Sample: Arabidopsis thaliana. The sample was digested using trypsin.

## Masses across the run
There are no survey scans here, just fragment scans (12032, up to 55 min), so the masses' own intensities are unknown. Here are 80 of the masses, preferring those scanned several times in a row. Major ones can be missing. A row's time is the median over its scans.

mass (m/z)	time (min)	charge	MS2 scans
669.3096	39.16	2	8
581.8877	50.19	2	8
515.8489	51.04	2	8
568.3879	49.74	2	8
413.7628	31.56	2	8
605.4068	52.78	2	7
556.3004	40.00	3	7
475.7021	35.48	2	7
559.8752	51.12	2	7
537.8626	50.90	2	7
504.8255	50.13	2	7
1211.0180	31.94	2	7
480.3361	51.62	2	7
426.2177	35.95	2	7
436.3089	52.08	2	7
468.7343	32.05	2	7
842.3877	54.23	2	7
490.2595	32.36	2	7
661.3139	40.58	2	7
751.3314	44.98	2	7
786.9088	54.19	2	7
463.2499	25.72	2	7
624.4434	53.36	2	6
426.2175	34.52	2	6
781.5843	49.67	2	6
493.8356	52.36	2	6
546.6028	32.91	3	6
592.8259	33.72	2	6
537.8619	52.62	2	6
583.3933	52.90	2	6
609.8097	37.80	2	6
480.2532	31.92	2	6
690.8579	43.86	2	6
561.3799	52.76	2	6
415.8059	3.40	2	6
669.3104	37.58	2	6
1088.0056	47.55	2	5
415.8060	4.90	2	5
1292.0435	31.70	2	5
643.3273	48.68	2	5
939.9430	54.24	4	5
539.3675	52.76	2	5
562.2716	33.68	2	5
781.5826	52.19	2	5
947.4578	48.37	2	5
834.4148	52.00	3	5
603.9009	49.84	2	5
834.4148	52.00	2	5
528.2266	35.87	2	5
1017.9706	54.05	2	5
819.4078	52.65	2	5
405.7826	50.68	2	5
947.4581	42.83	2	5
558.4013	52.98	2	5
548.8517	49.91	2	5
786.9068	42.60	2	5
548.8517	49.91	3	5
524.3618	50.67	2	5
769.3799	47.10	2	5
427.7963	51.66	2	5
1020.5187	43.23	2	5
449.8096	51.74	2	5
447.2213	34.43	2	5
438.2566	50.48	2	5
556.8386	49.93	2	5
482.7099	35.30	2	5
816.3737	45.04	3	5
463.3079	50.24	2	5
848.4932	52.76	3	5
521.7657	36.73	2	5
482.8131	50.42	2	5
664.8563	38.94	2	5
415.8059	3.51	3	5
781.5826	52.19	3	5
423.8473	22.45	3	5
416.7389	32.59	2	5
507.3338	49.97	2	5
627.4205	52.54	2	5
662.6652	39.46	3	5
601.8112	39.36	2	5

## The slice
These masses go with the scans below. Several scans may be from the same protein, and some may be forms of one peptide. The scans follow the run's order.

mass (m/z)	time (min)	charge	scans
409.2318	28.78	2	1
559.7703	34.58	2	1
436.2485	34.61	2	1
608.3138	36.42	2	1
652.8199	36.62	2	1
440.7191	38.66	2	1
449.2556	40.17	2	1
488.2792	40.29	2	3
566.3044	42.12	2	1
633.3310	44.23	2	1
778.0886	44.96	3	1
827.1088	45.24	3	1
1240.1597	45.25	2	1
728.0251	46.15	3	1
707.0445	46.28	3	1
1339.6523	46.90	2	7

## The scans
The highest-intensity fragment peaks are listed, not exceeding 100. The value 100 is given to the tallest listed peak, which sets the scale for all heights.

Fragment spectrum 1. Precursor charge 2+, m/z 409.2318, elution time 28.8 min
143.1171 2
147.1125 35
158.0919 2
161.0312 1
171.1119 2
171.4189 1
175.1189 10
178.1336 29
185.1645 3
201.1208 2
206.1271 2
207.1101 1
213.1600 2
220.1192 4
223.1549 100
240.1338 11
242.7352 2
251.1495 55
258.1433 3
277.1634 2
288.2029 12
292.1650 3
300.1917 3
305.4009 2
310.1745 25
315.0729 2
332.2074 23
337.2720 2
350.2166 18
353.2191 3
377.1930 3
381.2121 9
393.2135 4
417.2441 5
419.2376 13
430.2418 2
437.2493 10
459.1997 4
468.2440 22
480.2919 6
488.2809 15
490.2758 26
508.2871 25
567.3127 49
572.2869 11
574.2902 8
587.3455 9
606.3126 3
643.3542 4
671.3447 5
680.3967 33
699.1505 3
Peptide matches: {"HIVSAYK": "near certain, 99%"}
Protein: Alpha,alpha-trehalose-phosphate synthase [UDP-forming] 5 (TPS5, O23617) (or a close relative)
Matched peaks:
147.1125	y1
310.1745	y2
381.2121	y3
468.2440	y4
567.3127	y5
680.3967	y6
251.1495	b2
350.2166	b3
437.2493	b4
508.2871	b5
671.3447	b6
292.1650	y2-H2O
332.2074	b3-H2O
419.2376	b4-H2O
490.2758	b5-H2O
223.1549	a2
480.2919	a5
643.3542	a6
185.1645	int IV-CO
213.1600	int IV
240.1338	int VSA-H2O
258.1433	int VSA
300.1917	int IVS

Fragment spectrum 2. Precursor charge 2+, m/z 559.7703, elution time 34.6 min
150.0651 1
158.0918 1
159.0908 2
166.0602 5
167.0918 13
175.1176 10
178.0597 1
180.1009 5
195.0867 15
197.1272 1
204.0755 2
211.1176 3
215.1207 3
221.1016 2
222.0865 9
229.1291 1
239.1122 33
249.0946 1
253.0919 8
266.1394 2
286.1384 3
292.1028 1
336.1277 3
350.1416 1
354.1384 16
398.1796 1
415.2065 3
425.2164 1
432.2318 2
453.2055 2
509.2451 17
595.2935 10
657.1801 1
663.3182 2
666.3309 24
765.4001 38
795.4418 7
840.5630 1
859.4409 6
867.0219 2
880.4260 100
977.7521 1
Peptide matches: {"THDVAYWAR": "near certain, 99%"}
Protein: Alpha,alpha-trehalose-phosphate synthase [UDP-forming] 5 (TPS5, O23617)
Matched peaks:
175.1176	y1
432.2318	y3
595.2935	y4
666.3309	y5
765.4001	y6
880.4260	y7
509.2451	y8^2
239.1122	b2
354.1384	b3
453.2055	b4
158.0918	y1-NH3
229.1291	y2-NH3
415.2065	y3-NH3
221.1016	b2-H2O
336.1277	b3-H2O
211.1176	a2
253.0919	int HD
286.1384	int DVA
159.0908	Imm-W

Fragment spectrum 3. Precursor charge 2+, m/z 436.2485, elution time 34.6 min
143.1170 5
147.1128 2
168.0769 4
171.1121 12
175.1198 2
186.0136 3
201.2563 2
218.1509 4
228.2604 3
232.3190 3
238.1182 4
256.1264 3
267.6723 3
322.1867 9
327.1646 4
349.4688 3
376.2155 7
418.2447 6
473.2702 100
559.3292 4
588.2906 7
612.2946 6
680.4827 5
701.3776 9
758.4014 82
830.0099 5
Peptide matches: {"IGLDPSAAK": "near certain, 99%"}
Protein: Alpha,alpha-trehalose-phosphate synthase [UDP-forming] 5 (TPS5, O23617)
Matched peaks:
147.1128	y1
218.1509	y2
376.2155	y4
473.2702	y5
588.2906	y6
701.3776	y7
758.4014	y8
171.1121	b2
143.1170	a2
238.1182	int PSA-H2O
256.1264	int PSA
327.1646	int PSAA

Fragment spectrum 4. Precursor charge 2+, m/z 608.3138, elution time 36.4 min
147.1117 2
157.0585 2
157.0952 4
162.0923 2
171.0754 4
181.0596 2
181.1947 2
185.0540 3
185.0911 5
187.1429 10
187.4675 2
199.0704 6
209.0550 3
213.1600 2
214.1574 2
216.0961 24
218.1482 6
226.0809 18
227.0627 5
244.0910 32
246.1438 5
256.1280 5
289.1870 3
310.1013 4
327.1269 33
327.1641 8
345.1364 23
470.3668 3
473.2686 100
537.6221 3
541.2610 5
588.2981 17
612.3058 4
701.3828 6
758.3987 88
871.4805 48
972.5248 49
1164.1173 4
Against scan 3, this peptide measures about 344.13 Da heavier. Recurring here: scan 3's y1, y2, y5, y6, y7 and y8.
Peptide matches: {"NETIGLDPSAAK": "near certain, 99%"}
Protein: Alpha,alpha-trehalose-phosphate synthase [UDP-forming] 5 (TPS5, O23617)
Matched peaks:
147.1117	y1
218.1482	y2
289.1870	y3
473.2686	y5
588.2981	y6
701.3828	y7
758.3987	y8
871.4805	y9
972.5248	y10
244.0910	b2
345.1364	b3
226.0809	b2-H2O
227.0627	b2-NH3
327.1269	b3-H2O
216.0961	a2
157.0952	int PS-CO
185.0911	int PS
256.1280	int PSA
327.1641	int PSAA

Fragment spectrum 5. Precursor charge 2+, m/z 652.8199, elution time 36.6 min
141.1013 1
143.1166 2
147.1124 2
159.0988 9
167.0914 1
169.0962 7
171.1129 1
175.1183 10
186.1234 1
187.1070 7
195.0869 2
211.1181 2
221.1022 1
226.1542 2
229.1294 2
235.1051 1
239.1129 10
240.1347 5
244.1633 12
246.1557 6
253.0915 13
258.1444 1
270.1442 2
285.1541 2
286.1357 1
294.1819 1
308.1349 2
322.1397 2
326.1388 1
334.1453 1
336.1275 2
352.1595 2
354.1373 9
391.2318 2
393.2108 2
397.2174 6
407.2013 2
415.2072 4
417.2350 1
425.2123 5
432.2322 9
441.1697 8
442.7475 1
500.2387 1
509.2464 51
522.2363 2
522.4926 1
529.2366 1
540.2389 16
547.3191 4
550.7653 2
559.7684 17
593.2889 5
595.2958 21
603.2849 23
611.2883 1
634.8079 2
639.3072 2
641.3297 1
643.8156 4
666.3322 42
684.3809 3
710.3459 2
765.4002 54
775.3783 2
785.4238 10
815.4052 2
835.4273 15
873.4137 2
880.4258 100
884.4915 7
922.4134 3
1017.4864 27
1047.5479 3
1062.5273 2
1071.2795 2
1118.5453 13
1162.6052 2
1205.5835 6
Compared with scan 2, this peptide measures about 186.10 Da heavier. The peaks in common include scan 2's y1, y3, y4, y5, y6, y7 and y8^2. Shifted by that mass: scan 2's b2 to 425.2123 (b4 here), b3 to 540.2389 (b5 here), b4 to 639.3072 (b6 here).
Peptide matches: {"VSTHDVAYWAR": "near certain, 99%"}
Protein: Alpha,alpha-trehalose-phosphate synthase [UDP-forming] 5 (TPS5, O23617)
Matched peaks:
175.1183	y1
246.1557	y2
432.2322	y3
595.2958	y4
666.3322	y5
765.4002	y6
880.4258	y7
1017.4864	y8
509.2464	y8^2
559.7684	y9^2
603.2849	y10^2
187.1070	b2
425.2123	b4
540.2389	b5
639.3072	b6
710.3459	b7
873.4137	b8
229.1294	y2-NH3
415.2072	y3-NH3
500.2387	y8-H2O^2
550.7653	y9-H2O^2
169.0962	b2-H2O
270.1442	b3-H2O
407.2013	b4-H2O
397.2174	a4
643.8156	precursor-H2O^2
143.1166	int VA-CO
171.1129	int VA
211.1181	int TH-CO
221.1022	int TH-H2O
235.1051	int AY
239.1129	int TH
253.0915	int HD
336.1275	int THD-H2O
352.1595	int HDV
354.1373	int THD
441.1697	int STHD

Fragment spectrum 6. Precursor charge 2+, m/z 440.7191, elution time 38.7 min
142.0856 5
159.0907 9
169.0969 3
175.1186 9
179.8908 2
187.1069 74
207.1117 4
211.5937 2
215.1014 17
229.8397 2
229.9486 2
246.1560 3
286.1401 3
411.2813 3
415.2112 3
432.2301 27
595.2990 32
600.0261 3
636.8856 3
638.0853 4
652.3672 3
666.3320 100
Compared with scan 2, this peptide measures about 238.10 Da lighter. Recurring here: scan 2's y1, y3, y4 and y5. Moved by the same mass: scan 2's b4 to 215.1014 (b2 here).
Peptide matches: {"DVAYWAR": "near certain, 99%"}
Protein: Alpha,alpha-trehalose-phosphate synthase [UDP-forming] 5 (TPS5, O23617)
Matched peaks:
175.1186	y1
246.1560	y2
432.2301	y3
595.2990	y4
666.3320	y5
215.1014	b2
286.1401	b3
415.2112	y3-NH3
187.1069	a2
159.0907	Imm-W

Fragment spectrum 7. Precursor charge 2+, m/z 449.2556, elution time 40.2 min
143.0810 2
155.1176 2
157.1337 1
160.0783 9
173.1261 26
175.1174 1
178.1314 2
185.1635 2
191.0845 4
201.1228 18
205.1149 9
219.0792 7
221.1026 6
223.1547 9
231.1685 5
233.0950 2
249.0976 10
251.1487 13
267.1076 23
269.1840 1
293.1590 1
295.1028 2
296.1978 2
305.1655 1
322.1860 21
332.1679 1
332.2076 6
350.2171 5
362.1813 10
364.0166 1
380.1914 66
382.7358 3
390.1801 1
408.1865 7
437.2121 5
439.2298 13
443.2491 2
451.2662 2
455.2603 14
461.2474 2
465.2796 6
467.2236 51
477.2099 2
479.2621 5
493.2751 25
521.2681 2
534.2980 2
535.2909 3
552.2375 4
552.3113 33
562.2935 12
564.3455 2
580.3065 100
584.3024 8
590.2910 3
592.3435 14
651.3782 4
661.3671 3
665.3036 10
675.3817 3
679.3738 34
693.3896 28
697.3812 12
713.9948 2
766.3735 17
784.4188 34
Peptide matches: {"LSIEHIVS": "near certain, 99%"}
Protein: Alpha,alpha-trehalose-phosphate synthase [UDP-forming] 5 (TPS5, O23617)
Matched peaks:
205.1149	y2
455.2603	y4
584.3024	y5
697.3812	y6
784.4188	y7
201.1228	b2
443.2491	b4
580.3065	b5
693.3896	b6
679.3738	y6-H2O
296.1978	b3-H2O
562.2935	b5-H2O
675.3817	b6-H2O
173.1261	a2
552.3113	a5
223.1547	int HI-CO
249.0976	int EH-H2O
251.1487	int HI
267.1076	int EH
350.2171	int HIV
362.1813	int IEH-H2O
380.1914	int IEH
467.2236	int SIEH
479.2621	int EHIV
493.2751	int IEHI

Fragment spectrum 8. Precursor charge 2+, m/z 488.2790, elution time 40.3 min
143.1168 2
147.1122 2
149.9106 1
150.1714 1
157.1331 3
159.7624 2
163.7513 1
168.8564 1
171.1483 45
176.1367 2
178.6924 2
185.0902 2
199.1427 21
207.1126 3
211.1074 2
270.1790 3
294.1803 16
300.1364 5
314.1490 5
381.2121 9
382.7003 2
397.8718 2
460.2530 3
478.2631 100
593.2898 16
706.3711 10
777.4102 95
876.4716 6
Peptide matches: {"VVALDPSFK": "near certain, 99%"}
Protein: Alpha,alpha-trehalose-phosphate synthase [UDP-forming] 5 (TPS5, O23617)
Matched peaks:
147.1122	y1
294.1803	y2
381.2121	y3
478.2631	y4
593.2898	y5
706.3711	y6
777.4102	y7
876.4716	y8
199.1427	b2
270.1790	b3
460.2530	y4-H2O
171.1483	a2
185.0902	int PS

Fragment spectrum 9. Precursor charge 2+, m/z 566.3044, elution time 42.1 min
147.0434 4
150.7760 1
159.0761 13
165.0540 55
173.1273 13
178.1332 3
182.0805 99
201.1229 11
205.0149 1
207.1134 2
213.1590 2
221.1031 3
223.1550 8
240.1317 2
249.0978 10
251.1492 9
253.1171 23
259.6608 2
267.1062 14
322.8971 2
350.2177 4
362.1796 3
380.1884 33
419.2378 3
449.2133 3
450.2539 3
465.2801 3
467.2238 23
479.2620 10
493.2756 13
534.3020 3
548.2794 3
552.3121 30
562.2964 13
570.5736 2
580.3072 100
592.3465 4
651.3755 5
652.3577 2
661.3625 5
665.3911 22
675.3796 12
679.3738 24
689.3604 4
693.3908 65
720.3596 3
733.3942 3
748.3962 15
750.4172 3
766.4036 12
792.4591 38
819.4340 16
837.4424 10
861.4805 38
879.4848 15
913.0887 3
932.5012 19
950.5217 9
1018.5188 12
Compared with scan 7, the neutral mass is about 234.10 Da heavier. Shared peaks include that scan's b2, b5 and b6. Moved by the same mass: scan 7's y4 to 689.3604 (y6 here), y7 to 1018.5188 (y9 here).
Peptide matches: {"LSIEHIVSAY": "near certain, 99%"}
Protein: Alpha,alpha-trehalose-phosphate synthase [UDP-forming] 5 (TPS5, O23617)
Matched peaks:
182.0805	y1
253.1171	y2
689.3604	y6
1018.5188	y9
201.1229	b2
580.3072	b5
693.3908	b6
792.4591	b7
879.4848	b8
950.5217	b9
562.2964	b5-H2O
675.3796	b6-H2O
861.4805	b8-H2O
173.1273	a2
552.3121	a5
159.0761	int SA
213.1590	int IV
223.1550	int HI-CO
249.0978	int EH-H2O
251.1492	int HI
267.1062	int EH
350.2177	int HIV
467.2238	int SIEH
479.2620	int EHIV
493.2756	int IEHI

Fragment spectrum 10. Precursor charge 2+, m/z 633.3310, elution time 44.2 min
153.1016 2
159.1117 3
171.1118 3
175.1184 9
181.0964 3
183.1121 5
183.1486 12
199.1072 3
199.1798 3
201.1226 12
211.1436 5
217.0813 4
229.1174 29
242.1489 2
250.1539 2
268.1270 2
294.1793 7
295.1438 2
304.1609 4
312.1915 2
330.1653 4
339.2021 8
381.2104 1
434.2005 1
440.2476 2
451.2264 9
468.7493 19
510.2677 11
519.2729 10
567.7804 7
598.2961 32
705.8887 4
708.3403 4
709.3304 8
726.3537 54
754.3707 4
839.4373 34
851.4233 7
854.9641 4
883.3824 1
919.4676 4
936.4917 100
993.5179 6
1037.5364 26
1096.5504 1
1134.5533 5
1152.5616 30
Peptide matches: {"IDTPLQFFER": "near certain, 99%"}
Protein: Alpha,alpha-trehalose-phosphate synthase [UDP-forming] 5 (TPS5, O23617)
Matched peaks:
175.1184	y1
304.1609	y2
451.2264	y3
598.2961	y4
726.3537	y5
839.4373	y6
936.4917	y7
468.7493	y7^2
1037.5364	y8
519.2729	y8^2
1152.5616	y9
229.1174	b2
330.1653	b3
434.2005	y3-NH3
708.3403	y5-H2O
709.3304	y5-NH3
919.4676	y7-NH3
510.2677	y8-H2O^2
1134.5533	y9-H2O
567.7804	y9-H2O^2
201.1226	a2
171.1118	int TP-CO
181.0964	int TP-H2O
183.1486	int PL-CO
199.1072	int TP
211.1436	int PL
217.0813	int DT
242.1489	int LQ
294.1793	int TPL-H2O
295.1438	int FF
312.1915	int TPL
339.2021	int PLQ
440.2476	int TPLQ

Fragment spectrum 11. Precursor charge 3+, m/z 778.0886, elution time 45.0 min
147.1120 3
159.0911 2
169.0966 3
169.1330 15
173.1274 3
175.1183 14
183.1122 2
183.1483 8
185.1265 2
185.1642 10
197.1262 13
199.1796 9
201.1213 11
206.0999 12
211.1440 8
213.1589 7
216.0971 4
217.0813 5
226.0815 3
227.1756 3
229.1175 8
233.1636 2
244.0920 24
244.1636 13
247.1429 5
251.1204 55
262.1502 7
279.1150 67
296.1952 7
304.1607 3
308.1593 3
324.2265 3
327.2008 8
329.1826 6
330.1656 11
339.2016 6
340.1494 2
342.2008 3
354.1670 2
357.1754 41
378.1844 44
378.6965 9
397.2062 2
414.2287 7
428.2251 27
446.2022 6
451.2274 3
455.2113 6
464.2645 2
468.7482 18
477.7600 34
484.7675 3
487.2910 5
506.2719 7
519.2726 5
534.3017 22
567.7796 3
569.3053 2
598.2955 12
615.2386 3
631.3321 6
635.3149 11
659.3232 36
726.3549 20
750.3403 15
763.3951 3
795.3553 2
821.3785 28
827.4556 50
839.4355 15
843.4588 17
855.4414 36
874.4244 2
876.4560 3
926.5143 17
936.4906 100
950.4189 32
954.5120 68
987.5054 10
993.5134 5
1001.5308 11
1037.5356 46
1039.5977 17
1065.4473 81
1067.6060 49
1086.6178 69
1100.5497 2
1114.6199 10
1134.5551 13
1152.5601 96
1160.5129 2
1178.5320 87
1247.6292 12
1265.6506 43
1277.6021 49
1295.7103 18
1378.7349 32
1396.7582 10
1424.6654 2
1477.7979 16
Relative to scan 10, this peptide measures about 1066.60 Da heavier. The peaks in common include that scan's y4, y5, y6, y7, y7^2, y8, y8^2 and y9. Moved by the same mass: that scan's b2 to 1295.7103 (b12 here), b3 to 1396.7582 (b13 here).
Peptide matches: {"GRPGYQPVVLIDTPLQFFER": "near certain, 99%"}
Protein: Alpha,alpha-trehalose-phosphate synthase [UDP-forming] 5 (TPS5, O23617)
Matched peaks:
175.1183	y1
304.1607	y2
451.2274	y3
598.2955	y4
726.3549	y5
839.4355	y6
936.4906	y7
468.7482	y7^2
1037.5356	y8
519.2726	y8^2
1152.5601	y9
1265.6506	y10
1378.7349	y11
1477.7979	y12
659.3232	b6
330.1656	b6^2
855.4414	b8
428.2251	b8^2
954.5120	b9
477.7600	b9^2
1067.6060	b10
534.3017	b10^2
1295.7103	b12
1396.7582	b13
1134.5551	y9-H2O
567.7796	y9-H2O^2
1247.6292	y10-H2O
631.3321	a6
926.5143	a9
1039.5977	a10
169.1330	int PV-CO
183.1483	int PL-CO
185.1642	int VL-CO
197.1262	int PV
199.1796	int LI-CO
201.1213	int ID-CO
211.1440	int PL
213.1589	int VL
217.0813	int DT
227.1756	int LI
229.1175	int ID
296.1952	int PVV
339.2016	int PLQ
342.2008	int LID
446.2022	int PGYQ

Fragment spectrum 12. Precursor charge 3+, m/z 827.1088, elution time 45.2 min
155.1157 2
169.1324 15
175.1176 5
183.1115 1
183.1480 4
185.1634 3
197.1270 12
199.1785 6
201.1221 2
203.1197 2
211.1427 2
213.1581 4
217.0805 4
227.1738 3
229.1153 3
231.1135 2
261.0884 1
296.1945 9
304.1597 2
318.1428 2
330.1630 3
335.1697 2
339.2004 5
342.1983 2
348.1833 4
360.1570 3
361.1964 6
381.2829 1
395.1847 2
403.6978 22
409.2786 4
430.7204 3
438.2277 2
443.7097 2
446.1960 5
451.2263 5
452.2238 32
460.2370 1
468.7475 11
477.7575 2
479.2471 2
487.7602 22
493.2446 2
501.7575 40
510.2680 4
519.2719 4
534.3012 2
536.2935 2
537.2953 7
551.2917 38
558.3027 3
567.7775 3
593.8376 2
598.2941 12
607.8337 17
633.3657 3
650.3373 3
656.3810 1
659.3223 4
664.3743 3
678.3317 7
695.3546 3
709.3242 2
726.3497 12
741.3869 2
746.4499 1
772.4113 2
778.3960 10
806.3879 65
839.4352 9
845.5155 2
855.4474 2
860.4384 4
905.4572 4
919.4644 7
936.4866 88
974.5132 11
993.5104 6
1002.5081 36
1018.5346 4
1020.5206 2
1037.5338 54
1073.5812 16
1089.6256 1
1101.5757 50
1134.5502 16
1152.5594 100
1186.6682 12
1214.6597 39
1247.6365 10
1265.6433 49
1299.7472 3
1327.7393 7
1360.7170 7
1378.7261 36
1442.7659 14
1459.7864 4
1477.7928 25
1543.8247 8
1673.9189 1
Compared with scan 11, the neutral mass is about 147.06 Da heavier. Recurring here: scan 11's y7, y7^2, y8, y8^2, y9, y10, y11 and y12. Shifted by that mass, divided by the ion's charge: scan 11's b6 to 806.3879 (b7 here), b6^2 to 403.6978 (b7^2 here), b8 to 1002.5081 (b9 here), b8^2 to 501.7575 (b9^2 here), b9 to 1101.5757 (b10 here).
Peptide matches: {"FGRPGYQPVVLIDTPLQFFER": "near certain, 99%"}
Protein: Alpha,alpha-trehalose-phosphate synthase [UDP-forming] 5 (TPS5, O23617)
Matched peaks:
175.1176	y1
304.1597	y2
451.2263	y3
598.2941	y4
726.3497	y5
839.4352	y6
936.4866	y7
468.7475	y7^2
1037.5338	y8
519.2719	y8^2
1152.5594	y9
1265.6433	y10
1378.7261	y11
1477.7928	y12
1673.9189	y14
361.1964	b3
678.3317	b6
806.3879	b7
403.6978	b7^2
452.2238	b8^2
1002.5081	b9
501.7575	b9^2
1101.5757	b10
551.2917	b10^2
1214.6597	b11
607.8337	b11^2
1327.7393	b12
664.3743	b12^2
1442.7659	b13
1543.8247	b14
772.4113	b14^2
709.3242	y5-NH3
919.4644	y7-NH3
460.2370	y7-NH3^2
510.2680	y8-H2O^2
1134.5502	y9-H2O
567.7775	y9-H2O^2
1247.6365	y10-H2O
1360.7170	y11-H2O
1459.7864	y12-H2O
974.5132	y16-NH3^2
395.1847	b7-NH3^2
443.7097	b8-NH3^2
493.2446	b9-NH3^2
650.3373	a6
778.3960	a7
1073.5812	a10
1186.6682	a11
1299.7472	a12
169.1324	int PV-CO
183.1480	int PL-CO
185.1634	int VL-CO
197.1270	int PV
199.1785	int LI-CO
201.1221	int ID-CO
211.1427	int PL
213.1581	int VL
217.0805	int DT
227.1738	int LI
229.1153	int ID
296.1945	int PVV
318.1428	int PGY
330.1630	int IDT
339.2004	int PLQ
342.1983	int LID
409.2786	int PVVL

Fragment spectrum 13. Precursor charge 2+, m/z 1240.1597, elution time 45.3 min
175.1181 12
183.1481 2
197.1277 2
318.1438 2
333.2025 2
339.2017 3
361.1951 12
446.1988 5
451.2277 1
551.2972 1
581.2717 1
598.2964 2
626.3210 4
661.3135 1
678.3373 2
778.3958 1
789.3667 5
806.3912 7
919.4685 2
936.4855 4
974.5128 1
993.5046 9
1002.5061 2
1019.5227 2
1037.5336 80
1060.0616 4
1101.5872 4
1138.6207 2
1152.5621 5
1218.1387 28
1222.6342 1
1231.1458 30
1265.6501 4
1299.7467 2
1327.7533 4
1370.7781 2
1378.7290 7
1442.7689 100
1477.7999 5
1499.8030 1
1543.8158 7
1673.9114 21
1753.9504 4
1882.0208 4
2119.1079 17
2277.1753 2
Same neutral mass as scan 12, at another charge and at about the same time. Recurring here: scan 12's y4, y7, y8, y9, y10, y11, y12 and y14.
Peptide matches: {"FGRPGYQPVVLIDTPLQFFER": "near certain, 99%"}
Protein: Alpha,alpha-trehalose-phosphate synthase [UDP-forming] 5 (TPS5, O23617)
Matched peaks:
175.1181	y1
451.2277	y3
598.2964	y4
936.4855	y7
1037.5336	y8
1152.5621	y9
1265.6501	y10
1378.7290	y11
1477.7999	y12
1673.9114	y14
2119.1079	y18
1060.0616	y18^2
361.1951	b3
678.3373	b6
806.3912	b7
1002.5061	b9
1101.5872	b10
551.2972	b10^2
1327.7533	b12
1442.7689	b13
1543.8158	b14
1753.9504	b16
1882.0208	b17
581.2717	y4-NH3
919.4685	y7-NH3
1019.5227	y8-H2O
974.5128	y16-NH3^2
661.3135	b6-NH3
789.3667	b7-NH3
333.2025	a3
778.3958	a7
1299.7467	a12
1231.1458	precursor-H2O^2
197.1277	int PV
318.1438	int PGY
339.2017	int PLQ
446.1988	int PGYQ

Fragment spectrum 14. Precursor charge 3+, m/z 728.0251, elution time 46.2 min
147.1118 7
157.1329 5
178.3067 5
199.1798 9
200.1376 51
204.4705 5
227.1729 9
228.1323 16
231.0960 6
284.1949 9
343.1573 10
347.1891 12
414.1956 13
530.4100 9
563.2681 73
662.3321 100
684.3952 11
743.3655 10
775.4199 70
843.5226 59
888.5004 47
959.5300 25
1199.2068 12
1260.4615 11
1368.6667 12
Peptide matches: {"NIDAVTEAMDYALIVSEAEK": "near certain, 99%"}
Protein: Alpha,alpha-trehalose-phosphate synthase [UDP-forming] 5 (TPS5, O23617)
Matched peaks:
147.1118	y1
347.1891	y3
563.2681	y5
662.3321	y6
775.4199	y7
888.5004	y8
959.5300	y9
1368.6667	y12
228.1323	b2
343.1573	b3
414.1956	b4
743.3655	b7
200.1376	a2
199.1798	int LI-CO
227.1729	int LI
231.0960	int TE

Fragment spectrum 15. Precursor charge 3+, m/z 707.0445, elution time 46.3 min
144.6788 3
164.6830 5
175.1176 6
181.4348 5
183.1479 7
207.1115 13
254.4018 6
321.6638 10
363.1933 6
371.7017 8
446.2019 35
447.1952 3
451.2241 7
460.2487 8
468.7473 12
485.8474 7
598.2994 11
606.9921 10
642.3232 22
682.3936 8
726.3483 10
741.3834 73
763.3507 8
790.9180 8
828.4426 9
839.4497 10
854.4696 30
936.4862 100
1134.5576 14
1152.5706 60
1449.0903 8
Against scan 11, the neutral mass is about 213.13 Da lighter. The peaks in common include scan 11's y1, y3, y4, y5, y6, y7, y7^2 and y9. Moved by the same mass: scan 11's b6 to 446.2019 (b4 here), b8 to 642.3232 (b6 here), b9 to 741.3834 (b7 here), b10 to 854.4696 (b8 here).
Peptide matches: {"PGYQPVVLIDTPLQFFER": "near certain, 99%"}
Protein: Alpha,alpha-trehalose-phosphate synthase [UDP-forming] 5 (TPS5, O23617)
Matched peaks:
175.1176	y1
451.2241	y3
598.2994	y4
726.3483	y5
839.4497	y6
936.4862	y7
468.7473	y7^2
1152.5706	y9
446.2019	b4
642.3232	b6
741.3834	b7
854.4696	b8
1134.5576	y9-H2O
828.4426	y14-H2O^2

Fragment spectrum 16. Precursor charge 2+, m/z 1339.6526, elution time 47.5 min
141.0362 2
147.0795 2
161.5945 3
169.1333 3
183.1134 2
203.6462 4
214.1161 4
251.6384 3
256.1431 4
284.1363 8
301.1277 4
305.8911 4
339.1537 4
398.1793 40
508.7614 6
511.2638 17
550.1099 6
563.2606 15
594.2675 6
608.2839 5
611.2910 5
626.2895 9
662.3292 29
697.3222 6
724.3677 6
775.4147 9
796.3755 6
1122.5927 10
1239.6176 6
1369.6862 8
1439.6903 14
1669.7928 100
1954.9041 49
Against scan 14, the neutral mass is about 496.24 Da heavier. Recurring here: scan 14's y5, y6 and y7. Moved by the same mass: that scan's b2 to 724.3677 (b6 here).
Peptide matches: {"VNPWNIDAVTEAMDYALIVSEAEK": "very likely, 90%"}
Protein: Alpha,alpha-trehalose-phosphate synthase [UDP-forming] 5 (TPS5, O23617)
Matched peaks:
563.2606	y5
662.3292	y6
775.4147	y7
1122.5927	y10
1439.6903	y13
1669.7928	y15
1954.9041	y18
214.1161	b2
611.2910	b5
724.3677	b6
594.2675	b5-NH3
256.1431	int PW-CO
284.1363	int PW
301.1277	int WN
398.1793	int NPW
511.2638	int PWNI
626.2895	int PWNID
697.3222	int PWNIDA

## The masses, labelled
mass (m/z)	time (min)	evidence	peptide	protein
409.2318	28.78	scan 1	HIVSAYK	TPS5 (or a close relative)
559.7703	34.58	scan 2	THDVAYWAR	TPS5
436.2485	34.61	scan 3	IGLDPSAAK	TPS5
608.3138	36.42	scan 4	NETIGLDPSAAK	TPS5
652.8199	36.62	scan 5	VSTHDVAYWAR	TPS5
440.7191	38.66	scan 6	DVAYWAR	TPS5
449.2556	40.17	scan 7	LSIEHIVS	TPS5
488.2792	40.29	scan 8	VVALDPSFK	TPS5
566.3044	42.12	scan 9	LSIEHIVSAY	TPS5
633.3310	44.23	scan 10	IDTPLQFFER	TPS5
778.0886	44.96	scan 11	GRPGYQPVVLIDTPLQFFER	TPS5
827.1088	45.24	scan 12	FGRPGYQPVVLIDTPLQFFER	TPS5
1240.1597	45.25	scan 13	FGRPGYQPVVLIDTPLQFFER	TPS5
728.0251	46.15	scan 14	NIDAVTEAMDYALIVSEAEK	TPS5
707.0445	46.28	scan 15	PGYQPVVLIDTPLQFFER	TPS5
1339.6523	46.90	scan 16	VNPWNIDAVTEAMDYALIVSEAEK	TPS5

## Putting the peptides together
- Scans 1, 2, 3, 4, 5, 6, 7, 8, 9, 10, 11, 12, 13, 14, 15 and 16: 15 peptides of Alpha,alpha-trehalose-phosphate synthase [UDP-forming] 5 (TPS5, O23617). These scans cover residues 404-424, 461-472, 494-517, 528-538, 567-575 and 577-587 of its 862 residues. 1 of the peptides could also come from a close relative.